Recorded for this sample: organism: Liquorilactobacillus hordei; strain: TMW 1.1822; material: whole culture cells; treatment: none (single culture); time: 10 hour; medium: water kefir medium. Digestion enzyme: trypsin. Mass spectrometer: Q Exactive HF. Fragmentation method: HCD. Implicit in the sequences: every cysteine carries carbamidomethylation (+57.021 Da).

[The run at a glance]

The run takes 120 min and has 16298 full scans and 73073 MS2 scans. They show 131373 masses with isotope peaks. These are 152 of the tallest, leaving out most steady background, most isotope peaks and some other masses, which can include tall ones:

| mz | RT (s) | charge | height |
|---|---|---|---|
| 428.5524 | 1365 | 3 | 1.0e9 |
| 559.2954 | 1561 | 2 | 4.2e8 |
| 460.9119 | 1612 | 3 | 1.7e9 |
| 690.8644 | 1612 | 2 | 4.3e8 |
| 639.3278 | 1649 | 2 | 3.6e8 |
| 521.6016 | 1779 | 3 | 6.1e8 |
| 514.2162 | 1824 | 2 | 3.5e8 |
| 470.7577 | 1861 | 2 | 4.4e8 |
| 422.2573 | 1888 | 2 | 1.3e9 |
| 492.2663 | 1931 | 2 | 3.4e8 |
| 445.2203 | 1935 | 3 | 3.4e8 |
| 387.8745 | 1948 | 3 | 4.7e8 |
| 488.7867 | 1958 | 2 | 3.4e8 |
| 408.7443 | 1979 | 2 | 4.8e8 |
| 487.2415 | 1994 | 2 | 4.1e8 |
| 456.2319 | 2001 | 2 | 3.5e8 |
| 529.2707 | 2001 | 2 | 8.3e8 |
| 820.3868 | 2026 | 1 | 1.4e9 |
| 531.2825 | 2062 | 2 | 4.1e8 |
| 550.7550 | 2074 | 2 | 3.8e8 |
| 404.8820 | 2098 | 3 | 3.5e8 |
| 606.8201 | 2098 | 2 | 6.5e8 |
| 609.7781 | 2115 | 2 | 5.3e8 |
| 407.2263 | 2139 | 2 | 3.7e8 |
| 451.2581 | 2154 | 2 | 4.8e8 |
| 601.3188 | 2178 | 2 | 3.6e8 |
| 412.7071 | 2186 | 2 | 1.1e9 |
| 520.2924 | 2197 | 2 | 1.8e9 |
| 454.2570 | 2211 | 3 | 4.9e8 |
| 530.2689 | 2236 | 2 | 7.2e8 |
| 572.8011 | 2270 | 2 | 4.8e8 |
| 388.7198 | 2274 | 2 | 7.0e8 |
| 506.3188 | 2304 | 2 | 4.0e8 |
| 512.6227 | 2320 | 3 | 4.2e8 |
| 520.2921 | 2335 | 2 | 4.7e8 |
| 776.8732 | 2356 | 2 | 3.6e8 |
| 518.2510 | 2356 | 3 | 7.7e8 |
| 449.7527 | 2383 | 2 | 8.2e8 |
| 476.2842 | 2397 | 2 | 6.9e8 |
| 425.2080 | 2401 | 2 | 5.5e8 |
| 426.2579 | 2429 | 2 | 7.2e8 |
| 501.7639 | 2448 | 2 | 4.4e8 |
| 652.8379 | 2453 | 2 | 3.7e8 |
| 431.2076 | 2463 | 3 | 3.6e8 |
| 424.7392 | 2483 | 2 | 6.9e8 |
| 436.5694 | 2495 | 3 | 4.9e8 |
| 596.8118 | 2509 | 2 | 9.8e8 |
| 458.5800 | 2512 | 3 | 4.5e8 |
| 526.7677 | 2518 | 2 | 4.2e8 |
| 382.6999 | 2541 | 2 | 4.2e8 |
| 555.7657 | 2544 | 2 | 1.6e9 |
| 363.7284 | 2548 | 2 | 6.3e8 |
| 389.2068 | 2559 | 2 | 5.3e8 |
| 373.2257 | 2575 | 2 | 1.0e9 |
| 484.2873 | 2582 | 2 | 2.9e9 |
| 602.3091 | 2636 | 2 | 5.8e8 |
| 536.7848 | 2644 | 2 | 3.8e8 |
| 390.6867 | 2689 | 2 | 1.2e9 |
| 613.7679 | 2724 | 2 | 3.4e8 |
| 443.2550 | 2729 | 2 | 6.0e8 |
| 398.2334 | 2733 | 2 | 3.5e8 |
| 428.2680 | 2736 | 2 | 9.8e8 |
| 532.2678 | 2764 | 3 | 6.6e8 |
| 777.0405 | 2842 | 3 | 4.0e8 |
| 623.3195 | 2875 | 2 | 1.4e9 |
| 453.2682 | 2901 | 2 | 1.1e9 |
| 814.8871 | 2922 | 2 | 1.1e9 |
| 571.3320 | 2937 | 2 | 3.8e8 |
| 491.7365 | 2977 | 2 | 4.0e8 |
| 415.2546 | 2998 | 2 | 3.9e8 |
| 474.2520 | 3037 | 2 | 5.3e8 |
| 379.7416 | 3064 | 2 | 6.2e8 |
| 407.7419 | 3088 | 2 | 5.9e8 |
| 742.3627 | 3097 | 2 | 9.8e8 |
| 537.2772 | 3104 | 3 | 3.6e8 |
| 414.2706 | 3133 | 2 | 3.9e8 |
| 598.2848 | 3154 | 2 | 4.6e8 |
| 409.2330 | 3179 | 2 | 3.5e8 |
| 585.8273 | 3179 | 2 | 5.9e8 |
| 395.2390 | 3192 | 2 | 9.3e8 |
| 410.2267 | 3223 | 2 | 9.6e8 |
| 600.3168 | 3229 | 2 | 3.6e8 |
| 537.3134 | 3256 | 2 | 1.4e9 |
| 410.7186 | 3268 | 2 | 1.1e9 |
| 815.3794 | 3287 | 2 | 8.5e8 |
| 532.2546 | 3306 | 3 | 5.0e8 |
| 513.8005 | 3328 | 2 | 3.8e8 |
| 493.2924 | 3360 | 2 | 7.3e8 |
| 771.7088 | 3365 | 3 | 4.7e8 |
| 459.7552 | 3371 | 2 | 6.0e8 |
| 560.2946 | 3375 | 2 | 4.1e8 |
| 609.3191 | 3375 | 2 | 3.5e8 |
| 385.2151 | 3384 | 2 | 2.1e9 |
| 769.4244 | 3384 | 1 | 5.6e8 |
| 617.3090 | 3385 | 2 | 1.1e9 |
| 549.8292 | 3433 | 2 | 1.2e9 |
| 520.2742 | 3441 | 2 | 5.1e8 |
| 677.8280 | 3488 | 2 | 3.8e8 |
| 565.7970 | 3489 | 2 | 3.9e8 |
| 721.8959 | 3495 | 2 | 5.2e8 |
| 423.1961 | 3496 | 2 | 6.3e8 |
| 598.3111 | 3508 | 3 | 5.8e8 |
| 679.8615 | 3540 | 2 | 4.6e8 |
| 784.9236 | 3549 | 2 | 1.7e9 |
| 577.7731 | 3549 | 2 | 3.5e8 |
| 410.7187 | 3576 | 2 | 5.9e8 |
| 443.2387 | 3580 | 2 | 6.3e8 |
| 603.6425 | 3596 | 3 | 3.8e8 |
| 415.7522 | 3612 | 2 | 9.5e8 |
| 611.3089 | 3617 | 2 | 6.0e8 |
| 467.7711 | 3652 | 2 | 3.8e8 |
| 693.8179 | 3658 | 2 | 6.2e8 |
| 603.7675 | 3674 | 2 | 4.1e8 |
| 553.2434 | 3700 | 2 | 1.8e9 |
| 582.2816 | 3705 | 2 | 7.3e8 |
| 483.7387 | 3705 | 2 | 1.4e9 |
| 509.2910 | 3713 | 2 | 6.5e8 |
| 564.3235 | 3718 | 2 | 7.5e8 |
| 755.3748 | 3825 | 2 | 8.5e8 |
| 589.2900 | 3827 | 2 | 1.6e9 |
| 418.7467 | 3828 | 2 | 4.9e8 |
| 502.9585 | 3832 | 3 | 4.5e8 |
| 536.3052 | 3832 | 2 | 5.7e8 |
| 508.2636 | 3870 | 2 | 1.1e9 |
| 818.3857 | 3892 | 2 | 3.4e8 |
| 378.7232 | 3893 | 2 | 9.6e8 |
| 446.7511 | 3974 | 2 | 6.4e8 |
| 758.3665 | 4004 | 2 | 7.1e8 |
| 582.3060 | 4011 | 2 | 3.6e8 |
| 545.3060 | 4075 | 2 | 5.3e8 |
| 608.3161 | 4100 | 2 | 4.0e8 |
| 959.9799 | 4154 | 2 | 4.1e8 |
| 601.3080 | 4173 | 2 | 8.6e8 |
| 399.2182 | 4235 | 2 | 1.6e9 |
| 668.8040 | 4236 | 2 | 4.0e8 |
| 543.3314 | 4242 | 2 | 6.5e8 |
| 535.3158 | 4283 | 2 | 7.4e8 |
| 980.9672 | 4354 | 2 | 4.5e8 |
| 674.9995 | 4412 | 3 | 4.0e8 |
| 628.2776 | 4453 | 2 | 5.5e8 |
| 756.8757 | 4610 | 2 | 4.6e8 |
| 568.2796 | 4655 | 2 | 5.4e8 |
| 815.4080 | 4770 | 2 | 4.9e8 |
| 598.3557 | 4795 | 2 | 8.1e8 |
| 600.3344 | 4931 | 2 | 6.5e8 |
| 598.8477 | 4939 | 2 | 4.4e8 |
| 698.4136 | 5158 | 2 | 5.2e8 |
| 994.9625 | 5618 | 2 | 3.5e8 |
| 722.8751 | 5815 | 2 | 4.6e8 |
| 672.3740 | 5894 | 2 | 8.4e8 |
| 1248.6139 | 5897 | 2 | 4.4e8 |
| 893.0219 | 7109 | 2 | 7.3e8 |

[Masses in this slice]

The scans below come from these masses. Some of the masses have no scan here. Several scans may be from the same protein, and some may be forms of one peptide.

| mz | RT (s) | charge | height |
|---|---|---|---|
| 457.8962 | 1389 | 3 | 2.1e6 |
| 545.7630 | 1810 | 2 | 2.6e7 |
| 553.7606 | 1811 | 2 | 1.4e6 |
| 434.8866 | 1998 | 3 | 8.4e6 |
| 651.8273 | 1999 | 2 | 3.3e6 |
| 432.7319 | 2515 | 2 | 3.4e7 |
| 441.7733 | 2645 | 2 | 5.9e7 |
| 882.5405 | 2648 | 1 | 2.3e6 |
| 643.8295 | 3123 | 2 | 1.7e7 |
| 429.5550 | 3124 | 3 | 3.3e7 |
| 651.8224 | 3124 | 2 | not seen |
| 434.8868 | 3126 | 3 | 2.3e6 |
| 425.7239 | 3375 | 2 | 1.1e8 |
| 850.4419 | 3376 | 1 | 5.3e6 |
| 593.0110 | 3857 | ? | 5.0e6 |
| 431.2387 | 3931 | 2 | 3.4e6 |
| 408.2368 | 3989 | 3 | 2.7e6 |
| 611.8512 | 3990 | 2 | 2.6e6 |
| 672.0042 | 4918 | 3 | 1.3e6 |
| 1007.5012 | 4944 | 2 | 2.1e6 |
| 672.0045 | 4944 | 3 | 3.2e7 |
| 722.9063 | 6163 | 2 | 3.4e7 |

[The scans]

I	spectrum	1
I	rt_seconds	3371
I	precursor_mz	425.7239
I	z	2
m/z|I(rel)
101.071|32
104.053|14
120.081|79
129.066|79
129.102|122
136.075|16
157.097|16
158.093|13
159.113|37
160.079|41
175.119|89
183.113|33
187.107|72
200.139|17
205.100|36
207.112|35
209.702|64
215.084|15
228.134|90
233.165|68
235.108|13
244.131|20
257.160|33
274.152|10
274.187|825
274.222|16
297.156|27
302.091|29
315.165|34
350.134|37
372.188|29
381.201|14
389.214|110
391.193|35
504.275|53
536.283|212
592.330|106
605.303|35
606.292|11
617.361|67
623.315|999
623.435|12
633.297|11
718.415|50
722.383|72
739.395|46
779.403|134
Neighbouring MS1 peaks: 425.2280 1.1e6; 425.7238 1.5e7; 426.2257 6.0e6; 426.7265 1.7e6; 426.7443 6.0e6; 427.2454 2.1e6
Ion assignments:
y1	175.119
y2	274.187
y3	389.214
y4	536.283
y5	623.315
y6	722.383
y7	779.403
b2	129.066
b3	228.134
b4	315.165
y1-17	158.093
y2-17	257.160
y3-17	372.188
y5-18	605.303
y5-17	606.292
y7-18(2+)	381.201
b4-18	297.156
a2	101.071
a3	200.139
internal GV-28	129.102
internal GV	157.097
internal VS-28	159.113
internal VS	187.107
internal SF-28	207.112
internal SF	235.108
internal GVS	244.131
internal SFD	350.134
Imm-F	120.081
Best hit: AGVSFDVR (very strong, 99%)
Protein: PTS system mannose-specific EIIAB component (BSQ49_11165, A0A3Q8CAH5, Liquorilactobacillus hordei)

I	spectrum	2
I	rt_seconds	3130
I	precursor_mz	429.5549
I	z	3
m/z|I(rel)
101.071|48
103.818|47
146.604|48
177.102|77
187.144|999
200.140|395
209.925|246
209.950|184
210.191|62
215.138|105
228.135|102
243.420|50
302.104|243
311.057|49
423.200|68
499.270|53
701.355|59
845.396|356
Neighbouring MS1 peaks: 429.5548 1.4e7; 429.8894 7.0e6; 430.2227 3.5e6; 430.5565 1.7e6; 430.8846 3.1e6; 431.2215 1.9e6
Ion assignments:
y5	499.270
y9	845.396
y9(2+)	423.200
b2	215.138
a2	187.144
internal LN-28	200.140
internal LN	228.135
Best hit: TLNIGSMAHSAGK (strong, 90%)
Protein: PTS system mannose-specific EIIAB component (BSQ49_11165, A0A3Q8CAH5, Liquorilactobacillus hordei)

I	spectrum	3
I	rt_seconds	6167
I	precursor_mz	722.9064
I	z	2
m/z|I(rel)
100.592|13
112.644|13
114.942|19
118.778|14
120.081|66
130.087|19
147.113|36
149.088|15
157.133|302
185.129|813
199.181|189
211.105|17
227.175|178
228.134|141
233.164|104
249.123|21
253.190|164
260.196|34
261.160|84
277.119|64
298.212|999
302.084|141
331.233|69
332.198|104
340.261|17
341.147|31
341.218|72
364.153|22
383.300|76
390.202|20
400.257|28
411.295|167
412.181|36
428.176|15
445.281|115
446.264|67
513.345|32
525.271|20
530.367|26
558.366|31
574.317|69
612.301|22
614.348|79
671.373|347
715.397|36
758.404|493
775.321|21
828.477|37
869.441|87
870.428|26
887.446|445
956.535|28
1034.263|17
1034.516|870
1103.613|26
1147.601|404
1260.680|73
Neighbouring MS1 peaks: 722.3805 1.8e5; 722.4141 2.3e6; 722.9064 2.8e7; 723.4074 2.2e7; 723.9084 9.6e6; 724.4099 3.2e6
Ion assignments:
y1	147.113
y2	260.196
y3	331.233
y4	446.264
y5	574.317
y6	671.373
y7	758.404
y8	887.446
y9	1034.516
y10	1147.601
y11	1260.680
b2	185.129
b3	298.212
b4	411.295
b5	558.366
y1-17	130.087
y8-18	869.441
y8-17	870.428
a2	157.133
a4	383.300
a5	530.367
internal LL-28	199.181
internal LL	227.175
internal LF-28	233.164
internal FE-28	249.123
internal LF	261.160
internal FE	277.119
internal LLL	340.261
internal PQD	341.147
internal FES	364.153
internal LFE	390.202
internal PQDA	412.181
internal SPQD	428.176
Imm-F	120.081
Best hit: ALLLFESPQDALK (very strong, 99%)
Protein: PTS system mannose-specific EIIAB component (BSQ49_11165, A0A3Q8CAH5, Liquorilactobacillus hordei)

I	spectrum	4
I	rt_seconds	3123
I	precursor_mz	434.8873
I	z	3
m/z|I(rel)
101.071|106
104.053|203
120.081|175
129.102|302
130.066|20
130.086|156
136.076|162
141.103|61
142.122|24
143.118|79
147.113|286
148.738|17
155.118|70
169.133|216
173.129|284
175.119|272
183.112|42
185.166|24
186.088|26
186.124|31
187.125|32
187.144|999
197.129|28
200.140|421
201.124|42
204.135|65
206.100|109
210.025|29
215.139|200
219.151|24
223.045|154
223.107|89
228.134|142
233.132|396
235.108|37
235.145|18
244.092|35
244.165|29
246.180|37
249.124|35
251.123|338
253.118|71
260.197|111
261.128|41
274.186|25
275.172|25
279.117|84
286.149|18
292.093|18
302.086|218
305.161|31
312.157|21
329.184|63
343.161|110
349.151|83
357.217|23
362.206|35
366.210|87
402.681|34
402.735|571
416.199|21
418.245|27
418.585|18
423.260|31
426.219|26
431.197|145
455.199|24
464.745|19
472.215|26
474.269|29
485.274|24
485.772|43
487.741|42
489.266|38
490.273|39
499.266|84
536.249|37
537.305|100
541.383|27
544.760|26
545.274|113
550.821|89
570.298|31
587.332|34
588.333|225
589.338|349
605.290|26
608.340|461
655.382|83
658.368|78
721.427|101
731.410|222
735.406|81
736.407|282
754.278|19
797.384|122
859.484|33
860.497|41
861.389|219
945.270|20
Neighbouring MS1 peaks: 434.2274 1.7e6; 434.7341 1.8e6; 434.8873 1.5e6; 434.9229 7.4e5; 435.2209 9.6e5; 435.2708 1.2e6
Relative to scan 2, the neutral mass is about 16.00 Da heavier. Shared peaks include scan 2's b2 and y5. Moved by the same mass, divided by the ion's charge: that scan's y9 to 861.389, y9(2+) to 431.197.
Ion assignments:
y1	147.113
y2	204.135
y3	275.172
y4	362.206
y5	499.266
y6	570.298
y8(2+)	402.681
y9	861.389
y9(2+)	431.197
y10(2+)	487.741
y11(2+)	544.760
b2	215.139
b3	329.184
y1-18	129.102
y1-17	130.086
y2-18	186.124
y11-17(2+)	536.249
b2-18	197.129
b3-17	312.157
a2	187.144
Imm-M	104.053
Best hit: TLNIGSM(ox)AHSAGK (very strong, 99%)
Protein: PTS system mannose-specific EIIAB component (BSQ49_11165, A0A3Q8CAH5, Liquorilactobacillus hordei)

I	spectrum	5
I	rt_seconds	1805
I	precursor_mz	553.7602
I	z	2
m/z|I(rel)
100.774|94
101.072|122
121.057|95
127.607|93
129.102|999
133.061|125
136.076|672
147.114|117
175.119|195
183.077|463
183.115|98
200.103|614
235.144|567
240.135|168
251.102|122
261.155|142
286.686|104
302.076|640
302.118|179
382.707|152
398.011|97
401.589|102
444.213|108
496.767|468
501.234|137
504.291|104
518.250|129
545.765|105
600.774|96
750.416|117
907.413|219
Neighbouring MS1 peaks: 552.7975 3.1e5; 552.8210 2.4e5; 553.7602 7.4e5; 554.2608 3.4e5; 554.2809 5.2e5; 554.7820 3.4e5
Ion assignments:
y1	133.061
y2	261.155
y4	518.250
y7	907.413
b2	200.103
y4-17	501.234
b2-17	183.077
Imm-Q	101.072
Best hit: AQEM(ox)LQEKN (very strong, 99%)
Protein: PTS system mannose-specific EIIAB component (BSQ49_11165, A0A3Q8CAH5, Liquorilactobacillus hordei)

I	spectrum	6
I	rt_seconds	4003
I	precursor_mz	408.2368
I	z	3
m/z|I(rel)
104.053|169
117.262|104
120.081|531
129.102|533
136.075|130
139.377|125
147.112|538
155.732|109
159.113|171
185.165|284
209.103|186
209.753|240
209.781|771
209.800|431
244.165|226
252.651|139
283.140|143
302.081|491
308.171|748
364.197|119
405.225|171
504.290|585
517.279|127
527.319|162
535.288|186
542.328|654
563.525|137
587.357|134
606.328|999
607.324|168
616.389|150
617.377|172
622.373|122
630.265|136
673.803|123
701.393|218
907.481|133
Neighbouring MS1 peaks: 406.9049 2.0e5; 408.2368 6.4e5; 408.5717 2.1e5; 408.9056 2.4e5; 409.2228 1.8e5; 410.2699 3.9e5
Ion assignments:
y1	147.112
y4	535.288
y5	606.328
b2	209.103
b3	308.171
b5	504.290
b5(2+)	252.651
b6	617.377
y1-18	129.102
y4-18	517.279
y5-64	542.328
Imm-M	104.053
Best hit: AHVVPIAQM(ox)IK (very strong, 98%)
Protein: PTS system mannose-specific EIIAB component (BSQ49_11165, A0A3Q8CAH5, Liquorilactobacillus hordei)

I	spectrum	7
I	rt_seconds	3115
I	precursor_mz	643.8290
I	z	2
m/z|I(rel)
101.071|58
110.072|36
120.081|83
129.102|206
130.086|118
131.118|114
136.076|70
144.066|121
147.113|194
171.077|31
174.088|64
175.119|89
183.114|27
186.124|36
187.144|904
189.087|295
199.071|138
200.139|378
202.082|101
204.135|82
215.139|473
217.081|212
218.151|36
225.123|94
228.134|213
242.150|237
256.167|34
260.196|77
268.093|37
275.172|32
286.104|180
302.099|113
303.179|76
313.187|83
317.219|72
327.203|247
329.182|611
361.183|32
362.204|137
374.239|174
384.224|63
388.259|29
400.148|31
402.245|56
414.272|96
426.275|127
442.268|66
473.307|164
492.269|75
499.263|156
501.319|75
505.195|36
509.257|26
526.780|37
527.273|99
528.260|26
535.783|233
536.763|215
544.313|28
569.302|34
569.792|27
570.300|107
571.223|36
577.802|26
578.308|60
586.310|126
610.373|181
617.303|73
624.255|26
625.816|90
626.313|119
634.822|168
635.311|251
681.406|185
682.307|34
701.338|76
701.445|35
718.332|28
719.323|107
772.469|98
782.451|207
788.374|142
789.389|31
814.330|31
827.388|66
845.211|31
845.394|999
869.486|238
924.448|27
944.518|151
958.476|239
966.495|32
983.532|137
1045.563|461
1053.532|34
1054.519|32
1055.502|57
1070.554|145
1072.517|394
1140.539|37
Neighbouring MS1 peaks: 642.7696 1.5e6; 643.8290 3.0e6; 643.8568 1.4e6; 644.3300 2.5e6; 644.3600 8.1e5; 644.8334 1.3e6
The same neutral mass as scan 2, at another charge and at about the same time. Shared peaks include scan 2's b2, y5 and y9.
Ion assignments:
y1	147.113
y2	204.135
y3	275.172
y4	362.204
y5	499.263
y6	570.300
y7	701.338
y8	788.374
y9	845.394
y10	958.476
y11	1072.517
y11(2+)	536.763
b2	215.139
b3	329.182
b4	442.268
b12	1140.539
y1-18	129.102
y1-17	130.086
y2-18	186.124
y9-18	827.388
y11-18	1054.519
y11-17	1055.502
a2	187.144
a4	414.272
parent-18(2+)	634.822
parent-17(2+)	635.311
internal LN-28	200.139
internal LN	228.134
Imm-H	110.072
Best hit: TLNIGSMAHSAGK (very strong, 99%)
Protein: PTS system mannose-specific EIIAB component (BSQ49_11165, A0A3Q8CAH5, Liquorilactobacillus hordei)
Probable second peptide in the scan: IQTGDATVVVGAR (2+, m/z 643.86): y1 175.119, b2 242.150, y3 303.179, y4 402.245, y8 772.469, y10 944.518, y11 1045.563

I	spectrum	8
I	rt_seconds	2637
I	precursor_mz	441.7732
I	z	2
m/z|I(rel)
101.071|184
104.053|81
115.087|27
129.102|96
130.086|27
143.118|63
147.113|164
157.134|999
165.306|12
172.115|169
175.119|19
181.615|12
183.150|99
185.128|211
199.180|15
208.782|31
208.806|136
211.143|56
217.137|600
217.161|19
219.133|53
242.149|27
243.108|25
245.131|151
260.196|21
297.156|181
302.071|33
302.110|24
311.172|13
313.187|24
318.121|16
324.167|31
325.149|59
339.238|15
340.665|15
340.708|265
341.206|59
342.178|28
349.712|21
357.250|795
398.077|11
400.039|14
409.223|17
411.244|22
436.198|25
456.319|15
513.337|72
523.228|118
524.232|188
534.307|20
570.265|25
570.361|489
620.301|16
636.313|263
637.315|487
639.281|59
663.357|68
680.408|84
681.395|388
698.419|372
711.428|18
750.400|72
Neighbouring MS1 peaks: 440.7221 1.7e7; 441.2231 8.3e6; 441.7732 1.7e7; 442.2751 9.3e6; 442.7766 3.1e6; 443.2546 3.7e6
Ion assignments:
y1	147.113
y2	260.196
y3	357.250
y4	456.319
y5	513.337
y6	570.361
y7	698.419
y7(2+)	349.712
b2	185.128
b3	313.187
y1-18	129.102
y1-17	130.086
y3-18	339.238
y7-17	681.395
b5-18	409.223
a2	157.134
internal PI-28	183.150
internal PI	211.143
internal IQ	242.149
internal QGG	243.108
internal GGVP	311.172
internal QGGV	342.178
Imm-Q	101.071
Best hit: AIQGGVPIK (very strong, 99%)
Protein: PTS system mannose-specific EIIAB component (BSQ49_11165, A0A3Q8CAH5, Liquorilactobacillus hordei)

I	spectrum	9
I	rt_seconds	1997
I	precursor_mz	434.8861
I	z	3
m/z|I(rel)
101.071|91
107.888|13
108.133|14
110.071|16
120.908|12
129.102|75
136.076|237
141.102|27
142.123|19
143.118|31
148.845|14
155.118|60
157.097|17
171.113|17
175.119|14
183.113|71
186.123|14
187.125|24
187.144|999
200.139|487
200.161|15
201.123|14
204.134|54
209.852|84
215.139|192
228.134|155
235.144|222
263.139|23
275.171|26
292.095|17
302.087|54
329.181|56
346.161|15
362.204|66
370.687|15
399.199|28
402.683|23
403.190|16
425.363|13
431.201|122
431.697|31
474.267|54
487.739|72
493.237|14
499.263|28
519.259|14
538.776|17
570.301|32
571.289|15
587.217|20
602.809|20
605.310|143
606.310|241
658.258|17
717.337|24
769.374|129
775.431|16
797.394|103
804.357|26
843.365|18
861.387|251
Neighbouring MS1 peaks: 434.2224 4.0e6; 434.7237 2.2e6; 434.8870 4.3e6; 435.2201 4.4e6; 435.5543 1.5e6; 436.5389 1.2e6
The same precursor as scan 4, but 19 min earlier. Shared peaks include scan 4's y3, y4, y5, y6, y8(2+), y9, y9(2+) and y10(2+).
Ion assignments:
y2	204.134
y3	275.171
y4	362.204
y5	499.263
y6	570.301
y7	717.337
y8	804.357
y8(2+)	402.683
y9	861.387
y9(2+)	431.201
y10(2+)	487.739
b2	215.139
b3	329.181
y1-18	129.102
y2-18	186.123
y8-64(2+)	370.687
y9-64	797.394
y9-18	843.365
y9-64(2+)	399.199
a2	187.144
internal IG-28	143.118
internal IG	171.113
internal LN-28	200.139
internal LN	228.134
internal GSM(ox)	292.095
Imm-H	110.071
Best hit: TLNIGSM(ox)AHSAGK (very strong, 99%)
Protein: PTS system mannose-specific EIIAB component (BSQ49_11165, A0A3Q8CAH5, Liquorilactobacillus hordei)

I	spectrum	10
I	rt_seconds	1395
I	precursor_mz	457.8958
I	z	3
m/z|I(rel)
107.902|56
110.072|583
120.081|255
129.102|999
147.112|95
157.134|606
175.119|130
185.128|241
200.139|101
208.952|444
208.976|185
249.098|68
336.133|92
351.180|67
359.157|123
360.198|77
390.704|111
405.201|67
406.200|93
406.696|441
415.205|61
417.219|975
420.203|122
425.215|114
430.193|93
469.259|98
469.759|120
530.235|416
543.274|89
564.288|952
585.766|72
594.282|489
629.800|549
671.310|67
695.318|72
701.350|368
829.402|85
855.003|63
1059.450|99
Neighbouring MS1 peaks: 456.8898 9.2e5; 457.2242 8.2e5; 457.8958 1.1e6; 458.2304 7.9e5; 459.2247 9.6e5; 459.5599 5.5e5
Ion assignments:
y1	175.119
y3	360.198
y4	417.219
y5	564.288
y6	701.350
y6(2+)	351.180
y7	829.402
y7(2+)	415.205
y9	1059.450
y9(2+)	530.235
y10(2+)	594.282
y11(2+)	629.800
y11(3+)	420.203
b2	185.128
b5	543.274
y7-17(2+)	406.696
y10-17(2+)	585.766
a2	157.134
internal AK	200.139
internal KDD	359.157
internal AKDD	430.193
Imm-H	110.072
Imm-F	120.081
Best hit: LAKDDQHFGGQR (very strong, 99%)
Protein: PTS system mannose-specific EIIAB component (BSQ49_11165, A0A3Q8CAH5, Liquorilactobacillus hordei)

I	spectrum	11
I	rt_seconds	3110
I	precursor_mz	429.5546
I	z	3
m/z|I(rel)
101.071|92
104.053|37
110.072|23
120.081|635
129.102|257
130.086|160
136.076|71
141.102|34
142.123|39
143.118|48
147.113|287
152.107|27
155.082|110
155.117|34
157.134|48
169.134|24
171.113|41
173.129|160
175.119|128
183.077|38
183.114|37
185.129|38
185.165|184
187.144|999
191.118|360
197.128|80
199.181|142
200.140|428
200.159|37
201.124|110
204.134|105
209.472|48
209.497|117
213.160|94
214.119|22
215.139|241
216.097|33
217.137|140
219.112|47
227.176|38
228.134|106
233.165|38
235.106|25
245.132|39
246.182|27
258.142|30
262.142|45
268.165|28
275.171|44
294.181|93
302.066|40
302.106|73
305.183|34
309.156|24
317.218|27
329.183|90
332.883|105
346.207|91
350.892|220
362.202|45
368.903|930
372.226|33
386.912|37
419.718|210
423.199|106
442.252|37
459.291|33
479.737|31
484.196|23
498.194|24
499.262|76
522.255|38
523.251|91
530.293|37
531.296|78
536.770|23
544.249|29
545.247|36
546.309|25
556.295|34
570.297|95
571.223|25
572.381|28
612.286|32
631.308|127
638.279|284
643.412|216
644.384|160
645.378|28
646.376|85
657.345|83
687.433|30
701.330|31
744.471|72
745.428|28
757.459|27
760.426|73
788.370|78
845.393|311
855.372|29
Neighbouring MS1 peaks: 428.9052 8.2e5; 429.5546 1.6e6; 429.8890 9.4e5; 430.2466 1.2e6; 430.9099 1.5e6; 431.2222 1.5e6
The same precursor as scan 2 and at about the same time. The peaks in common include that scan's b2, y5, y9 and y9(2+).
Ion assignments:
y1	147.113
y2	204.134
y3	275.171
y4	362.202
y5	499.262
y6	570.297
y8	788.370
y9	845.393
y9(2+)	423.199
y10(2+)	479.737
b2	215.139
b3	329.183
y1-18	129.102
y1-17	130.086
y3-17	258.142
b2-18	197.128
a2	187.144
internal SAG	216.097
Imm-M	104.053
Imm-H	110.072
Best hit: TLNIGSMAHSAGK (very strong, 99%)
Protein: PTS system mannose-specific EIIAB component (BSQ49_11165, A0A3Q8CAH5, Liquorilactobacillus hordei)

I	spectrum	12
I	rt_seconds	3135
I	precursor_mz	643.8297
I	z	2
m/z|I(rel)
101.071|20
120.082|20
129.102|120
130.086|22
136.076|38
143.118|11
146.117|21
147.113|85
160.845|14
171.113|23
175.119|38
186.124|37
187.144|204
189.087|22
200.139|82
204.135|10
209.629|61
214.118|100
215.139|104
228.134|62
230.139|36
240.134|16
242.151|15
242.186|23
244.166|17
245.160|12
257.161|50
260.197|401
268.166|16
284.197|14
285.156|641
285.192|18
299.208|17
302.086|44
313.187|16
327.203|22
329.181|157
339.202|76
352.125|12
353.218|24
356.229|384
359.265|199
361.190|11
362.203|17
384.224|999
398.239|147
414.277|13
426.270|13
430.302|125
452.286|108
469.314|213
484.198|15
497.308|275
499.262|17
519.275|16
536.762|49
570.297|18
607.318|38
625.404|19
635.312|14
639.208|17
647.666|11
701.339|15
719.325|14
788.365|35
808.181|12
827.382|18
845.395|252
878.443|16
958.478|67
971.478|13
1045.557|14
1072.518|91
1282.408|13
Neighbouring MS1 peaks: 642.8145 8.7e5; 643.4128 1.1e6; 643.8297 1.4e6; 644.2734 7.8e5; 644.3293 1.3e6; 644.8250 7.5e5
Same precursor as scan 7 and at about the same time. The peaks in common include that scan's y5, y6, y7, y8, y9, y10, y11 and y11(2+).
Ion assignments:
y1	147.113
y2	204.135
y4	362.203
y5	499.262
y6	570.297
y7	701.339
y8	788.365
y9	845.395
y10	958.478
y11	1072.518
y11(2+)	536.762
b2	215.139
b3	329.181
y1-18	129.102
y1-17	130.086
y2-18	186.124
y3-18	257.161
y9-18	827.382
a2	187.144
parent-17(2+)	635.312
Best hit: TLNIGSMAHSAGK (very strong, 99%)
Protein: PTS system mannose-specific EIIAB component (BSQ49_11165, A0A3Q8CAH5, Liquorilactobacillus hordei)

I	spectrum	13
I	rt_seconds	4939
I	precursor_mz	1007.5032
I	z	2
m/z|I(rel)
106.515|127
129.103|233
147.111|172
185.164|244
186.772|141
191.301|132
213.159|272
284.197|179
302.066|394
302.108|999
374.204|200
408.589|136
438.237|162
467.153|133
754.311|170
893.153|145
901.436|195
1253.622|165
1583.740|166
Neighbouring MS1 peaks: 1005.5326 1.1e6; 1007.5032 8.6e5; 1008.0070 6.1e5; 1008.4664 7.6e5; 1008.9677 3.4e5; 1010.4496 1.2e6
Ion assignments:
y1	147.111
y10	1253.622
y13	1583.740
y15(2+)	901.436
b2	213.159
b3	284.197
y1-18	129.103
a2	185.164
Best hit: VLAFDQSDIDTYKELEK (strong, 90%)
Protein: PTS system mannose-specific EIIAB component (BSQ49_11165, A0A3Q8CAH5, Liquorilactobacillus hordei)

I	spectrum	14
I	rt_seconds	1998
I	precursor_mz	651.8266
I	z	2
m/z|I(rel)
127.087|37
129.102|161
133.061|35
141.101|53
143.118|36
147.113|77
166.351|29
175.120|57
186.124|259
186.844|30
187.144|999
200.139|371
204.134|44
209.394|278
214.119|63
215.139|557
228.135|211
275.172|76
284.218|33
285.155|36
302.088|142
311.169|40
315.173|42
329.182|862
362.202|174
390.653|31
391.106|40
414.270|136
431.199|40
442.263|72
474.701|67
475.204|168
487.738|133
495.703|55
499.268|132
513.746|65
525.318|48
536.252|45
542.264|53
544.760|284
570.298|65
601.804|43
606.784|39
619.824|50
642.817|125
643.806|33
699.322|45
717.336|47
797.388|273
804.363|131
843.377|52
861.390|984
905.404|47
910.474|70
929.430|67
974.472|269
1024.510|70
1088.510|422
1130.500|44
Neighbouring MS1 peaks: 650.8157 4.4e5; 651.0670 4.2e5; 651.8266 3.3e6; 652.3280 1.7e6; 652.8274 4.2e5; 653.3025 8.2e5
The same neutral mass as scan 4, in a different charge state, but 19 min earlier. The peaks in common include that scan's y2, y3, y4, y6, y9, y9(2+), y10(2+) and y11(2+).
Ion assignments:
y1	147.113
y2	204.134
y3	275.172
y4	362.202
y6	570.298
y7	717.336
y8	804.363
y9	861.390
y9(2+)	431.199
y10	974.472
y10(2+)	487.738
y11	1088.510
y11(2+)	544.760
b2	215.139
b3	329.182
b4	442.263
y1-18	129.102
y2-18	186.124
y7-18	699.322
y9-64	797.388
y9-18	843.377
y10-64	910.474
y11-64	1024.510
y11-17(2+)	536.252
b3-18	311.169
a2	187.144
a4	414.270
parent-64(2+)	619.824
parent-18(2+)	642.817
internal LN-28	200.139
internal LN	228.135
internal NIG	285.155
Best hit: TLNIGSM(ox)AHSAGK (very strong, 99%)
Protein: PTS system mannose-specific EIIAB component (BSQ49_11165, A0A3Q8CAH5, Liquorilactobacillus hordei)

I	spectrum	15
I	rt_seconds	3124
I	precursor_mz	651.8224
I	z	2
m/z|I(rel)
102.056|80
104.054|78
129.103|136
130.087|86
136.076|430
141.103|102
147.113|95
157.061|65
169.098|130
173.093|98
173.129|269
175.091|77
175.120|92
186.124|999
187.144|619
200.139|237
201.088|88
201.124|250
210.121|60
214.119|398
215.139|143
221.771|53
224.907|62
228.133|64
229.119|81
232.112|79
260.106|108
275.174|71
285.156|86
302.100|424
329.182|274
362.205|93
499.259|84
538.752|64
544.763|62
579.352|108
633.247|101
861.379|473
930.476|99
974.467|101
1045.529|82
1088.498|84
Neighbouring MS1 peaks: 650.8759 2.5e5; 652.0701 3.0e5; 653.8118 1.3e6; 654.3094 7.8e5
Same neutral mass as scan 9, at another charge, but 19 min later. Recurring here: that scan's b2, b3, y3, y4, y5 and y9.
Ion assignments:
y1	147.113
y3	275.174
y4	362.205
y5	499.259
y9	861.379
y10	974.467
y11	1088.498
y11(2+)	544.763
b2	215.139
b3	329.182
y1-18	129.103
y1-17	130.087
y2-18	186.124
a2	187.144
internal NIG	285.156
Imm-M	104.054
Best hit: TLNIGSM(ox)AHSAGK (strong, 90%)
Protein: PTS system mannose-specific EIIAB component (BSQ49_11165, A0A3Q8CAH5, Liquorilactobacillus hordei)

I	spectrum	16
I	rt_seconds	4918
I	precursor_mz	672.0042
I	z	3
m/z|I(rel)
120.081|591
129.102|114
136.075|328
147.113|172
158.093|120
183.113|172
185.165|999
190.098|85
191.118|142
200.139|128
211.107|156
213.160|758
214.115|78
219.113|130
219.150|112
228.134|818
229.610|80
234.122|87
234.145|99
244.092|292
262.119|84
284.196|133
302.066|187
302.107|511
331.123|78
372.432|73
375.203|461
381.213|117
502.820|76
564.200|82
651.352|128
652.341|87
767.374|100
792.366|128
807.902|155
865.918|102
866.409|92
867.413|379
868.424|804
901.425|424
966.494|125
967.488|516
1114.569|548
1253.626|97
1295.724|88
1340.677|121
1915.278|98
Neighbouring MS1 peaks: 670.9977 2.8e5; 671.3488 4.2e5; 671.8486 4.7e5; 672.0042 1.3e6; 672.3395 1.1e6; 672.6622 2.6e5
Same neutral mass as scan 13, at another charge and at about the same time. Recurring here: that scan's b2, b3, y1, y10 and y15(2+).
Ion assignments:
y1	147.113
y10	1253.626
y13(2+)	792.366
y14(2+)	865.918
y15(2+)	901.425
b2	213.160
b3	284.196
y1-18	129.102
a2	185.165
internal DQS	331.123
Imm-F	120.081
Imm-Y	136.075
Best hit: VLAFDQSDIDTYKELEK (strong, 90%)
Protein: PTS system mannose-specific EIIAB component (BSQ49_11165, A0A3Q8CAH5, Liquorilactobacillus hordei)

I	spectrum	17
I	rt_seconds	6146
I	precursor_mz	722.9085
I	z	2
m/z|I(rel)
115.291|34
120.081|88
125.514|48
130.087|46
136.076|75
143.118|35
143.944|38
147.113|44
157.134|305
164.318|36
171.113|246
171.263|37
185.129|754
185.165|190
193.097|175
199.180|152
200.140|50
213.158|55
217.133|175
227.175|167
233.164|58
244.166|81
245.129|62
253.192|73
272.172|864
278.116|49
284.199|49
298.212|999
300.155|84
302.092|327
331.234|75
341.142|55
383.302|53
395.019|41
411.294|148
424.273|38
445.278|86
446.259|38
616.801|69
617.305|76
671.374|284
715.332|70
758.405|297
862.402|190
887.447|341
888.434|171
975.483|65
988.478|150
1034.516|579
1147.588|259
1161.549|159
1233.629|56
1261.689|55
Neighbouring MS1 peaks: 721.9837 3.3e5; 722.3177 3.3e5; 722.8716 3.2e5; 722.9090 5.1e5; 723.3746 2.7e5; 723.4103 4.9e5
Same precursor as scan 3 and at about the same time. The peaks in common include that scan's b4, y1, y3, y4, y6, y7, y8 and y9.
Ion assignments:
y1	147.113
y3	331.234
y4	446.259
y6	671.374
y7	758.405
y8	887.447
y9	1034.516
b2	185.129
b3	298.212
b4	411.294
y1-17	130.087
a2	157.134
a4	383.302
internal LL-28	199.180
internal LL	227.175
internal DAL	300.155
Imm-F	120.081
Best hit: ALLLFESPQDALK (very strong, 99%)
Protein: PTS system mannose-specific EIIAB component (BSQ49_11165, A0A3Q8CAH5, Liquorilactobacillus hordei)

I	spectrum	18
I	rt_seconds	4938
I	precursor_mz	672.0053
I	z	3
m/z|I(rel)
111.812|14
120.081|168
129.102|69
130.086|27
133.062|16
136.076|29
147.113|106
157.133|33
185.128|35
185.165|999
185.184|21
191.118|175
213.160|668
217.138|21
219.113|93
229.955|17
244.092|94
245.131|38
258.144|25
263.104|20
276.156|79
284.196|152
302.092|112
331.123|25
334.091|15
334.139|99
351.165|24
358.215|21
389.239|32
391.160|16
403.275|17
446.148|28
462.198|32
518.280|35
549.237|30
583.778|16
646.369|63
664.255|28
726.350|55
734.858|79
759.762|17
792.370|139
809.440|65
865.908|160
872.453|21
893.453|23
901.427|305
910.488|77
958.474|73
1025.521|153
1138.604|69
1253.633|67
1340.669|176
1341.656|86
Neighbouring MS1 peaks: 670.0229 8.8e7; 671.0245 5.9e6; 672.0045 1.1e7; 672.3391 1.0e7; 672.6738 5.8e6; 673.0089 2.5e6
The same neutral mass as scan 13, in a different charge state and at about the same time. Shared peaks include that scan's b2, b3, y1, y10 and y15(2+).
Ion assignments:
y1	147.113
y2	276.156
y3	389.239
y4	518.280
y5	646.369
y6	809.440
y7	910.488
y8	1025.521
y9	1138.604
y10	1253.633
y11	1340.669
y12(2+)	734.858
y13(2+)	792.370
y14(2+)	865.908
y15(2+)	901.427
b2	213.160
b3	284.196
y1-18	129.102
y1-17	130.086
y2-18	258.144
y7-17	893.453
y12-17(2+)	726.350
a2	185.165
internal LA-28	157.133
internal LA	185.128
internal AF-28	191.118
internal AF	219.113
internal DQ	244.092
internal FD	263.104
internal DQS	331.123
internal AFD	334.139
internal FDQ	391.160
internal DQSD	446.148
internal AFDQ	462.198
Imm-F	120.081
Imm-Y	136.076
Best hit: VLAFDQSDIDTYKELEK (very strong, 99%)
Protein: PTS system mannose-specific EIIAB component (BSQ49_11165, A0A3Q8CAH5, Liquorilactobacillus hordei)

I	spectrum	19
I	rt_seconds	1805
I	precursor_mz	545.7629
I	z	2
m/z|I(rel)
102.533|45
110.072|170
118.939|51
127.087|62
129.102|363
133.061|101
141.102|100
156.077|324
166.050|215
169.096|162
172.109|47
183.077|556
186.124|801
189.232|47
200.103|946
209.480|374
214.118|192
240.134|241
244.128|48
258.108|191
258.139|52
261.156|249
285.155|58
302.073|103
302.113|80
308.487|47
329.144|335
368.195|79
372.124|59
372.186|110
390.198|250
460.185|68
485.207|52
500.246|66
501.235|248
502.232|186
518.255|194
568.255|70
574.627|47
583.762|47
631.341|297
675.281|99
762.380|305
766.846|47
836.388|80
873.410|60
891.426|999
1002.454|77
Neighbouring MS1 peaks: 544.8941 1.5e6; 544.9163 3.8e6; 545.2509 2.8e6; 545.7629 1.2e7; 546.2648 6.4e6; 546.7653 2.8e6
Compared with scan 5, the neutral mass is about 15.99 Da lighter. Recurring here: that scan's b2, y1, y2 and y4. Moved by the same mass: that scan's y7 to 891.426.
Ion assignments:
y1	133.061
y2	261.156
y3	390.198
y4	518.255
y5	631.341
y6	762.380
y7	891.426
b2	200.103
b3	329.144
b4	460.185
y2-17	244.128
y3-18	372.186
y4-18	500.246
y4-17	501.235
y7-18	873.410
y8-17	1002.454
b2-17	183.077
a2	172.109
internal QE	258.108
internal QEML	502.232
Best hit: AQEMLQEKN (very strong, 99%)
Protein: PTS system mannose-specific EIIAB component (BSQ49_11165, A0A3Q8CAH5, Liquorilactobacillus hordei)

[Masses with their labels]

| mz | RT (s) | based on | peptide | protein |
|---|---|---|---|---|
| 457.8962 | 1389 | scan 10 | LAKDDQHFGGQR | PTS system mannose-specific EIIAB component (A0A3Q8CAH5) |
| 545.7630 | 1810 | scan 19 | AQEMLQEKN | PTS system mannose-specific EIIAB component (A0A3Q8CAH5) |
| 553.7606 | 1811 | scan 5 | AQEM(ox)LQEKN | PTS system mannose-specific EIIAB component (A0A3Q8CAH5) |
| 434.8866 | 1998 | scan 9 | TLNIGSM(ox)AHSAGK | PTS system mannose-specific EIIAB component (A0A3Q8CAH5) |
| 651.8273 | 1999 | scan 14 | TLNIGSM(ox)AHSAGK | PTS system mannose-specific EIIAB component (A0A3Q8CAH5) |
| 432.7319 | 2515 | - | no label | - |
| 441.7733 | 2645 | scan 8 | AIQGGVPIK | PTS system mannose-specific EIIAB component (A0A3Q8CAH5) |
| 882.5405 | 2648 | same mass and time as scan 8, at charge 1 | AIQGGVPIK | PTS system mannose-specific EIIAB component (A0A3Q8CAH5) |
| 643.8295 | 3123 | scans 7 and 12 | TLNIGSMAHSAGK | PTS system mannose-specific EIIAB component (A0A3Q8CAH5) |
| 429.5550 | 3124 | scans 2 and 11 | TLNIGSMAHSAGK | PTS system mannose-specific EIIAB component (A0A3Q8CAH5) |
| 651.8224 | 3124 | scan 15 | TLNIGSM(ox)AHSAGK | PTS system mannose-specific EIIAB component (A0A3Q8CAH5) |
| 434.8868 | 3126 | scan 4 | TLNIGSM(ox)AHSAGK | PTS system mannose-specific EIIAB component (A0A3Q8CAH5) |
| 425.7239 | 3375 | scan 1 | AGVSFDVR | PTS system mannose-specific EIIAB component (A0A3Q8CAH5) |
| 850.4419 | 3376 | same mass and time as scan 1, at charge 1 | AGVSFDVR | PTS system mannose-specific EIIAB component (A0A3Q8CAH5) |
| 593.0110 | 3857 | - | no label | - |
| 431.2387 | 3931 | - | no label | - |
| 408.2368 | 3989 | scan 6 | AHVVPIAQM(ox)IK | PTS system mannose-specific EIIAB component (A0A3Q8CAH5) |
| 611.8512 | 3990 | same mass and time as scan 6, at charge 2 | AHVVPIAQM(ox)IK | PTS system mannose-specific EIIAB component (A0A3Q8CAH5) |
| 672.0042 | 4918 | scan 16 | VLAFDQSDIDTYKELEK | PTS system mannose-specific EIIAB component (A0A3Q8CAH5) |
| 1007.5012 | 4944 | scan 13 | VLAFDQSDIDTYKELEK | PTS system mannose-specific EIIAB component (A0A3Q8CAH5) |
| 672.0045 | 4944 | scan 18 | VLAFDQSDIDTYKELEK | PTS system mannose-specific EIIAB component (A0A3Q8CAH5) |
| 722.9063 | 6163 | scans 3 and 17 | ALLLFESPQDALK | PTS system mannose-specific EIIAB component (A0A3Q8CAH5) |

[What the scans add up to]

- Scans 1, 2, 3, 4, 5, 6, 7, 8, 9, 10, 11, 12, 13, 14, 15, 16, 17, 18 and 19: 8 peptides of PTS system mannose-specific EIIAB component (BSQ49_11165, A0A3Q8CAH5, Liquorilactobacillus hordei). These scans cover residues 211-268, 274-298 and 315-323 of its 323 residues.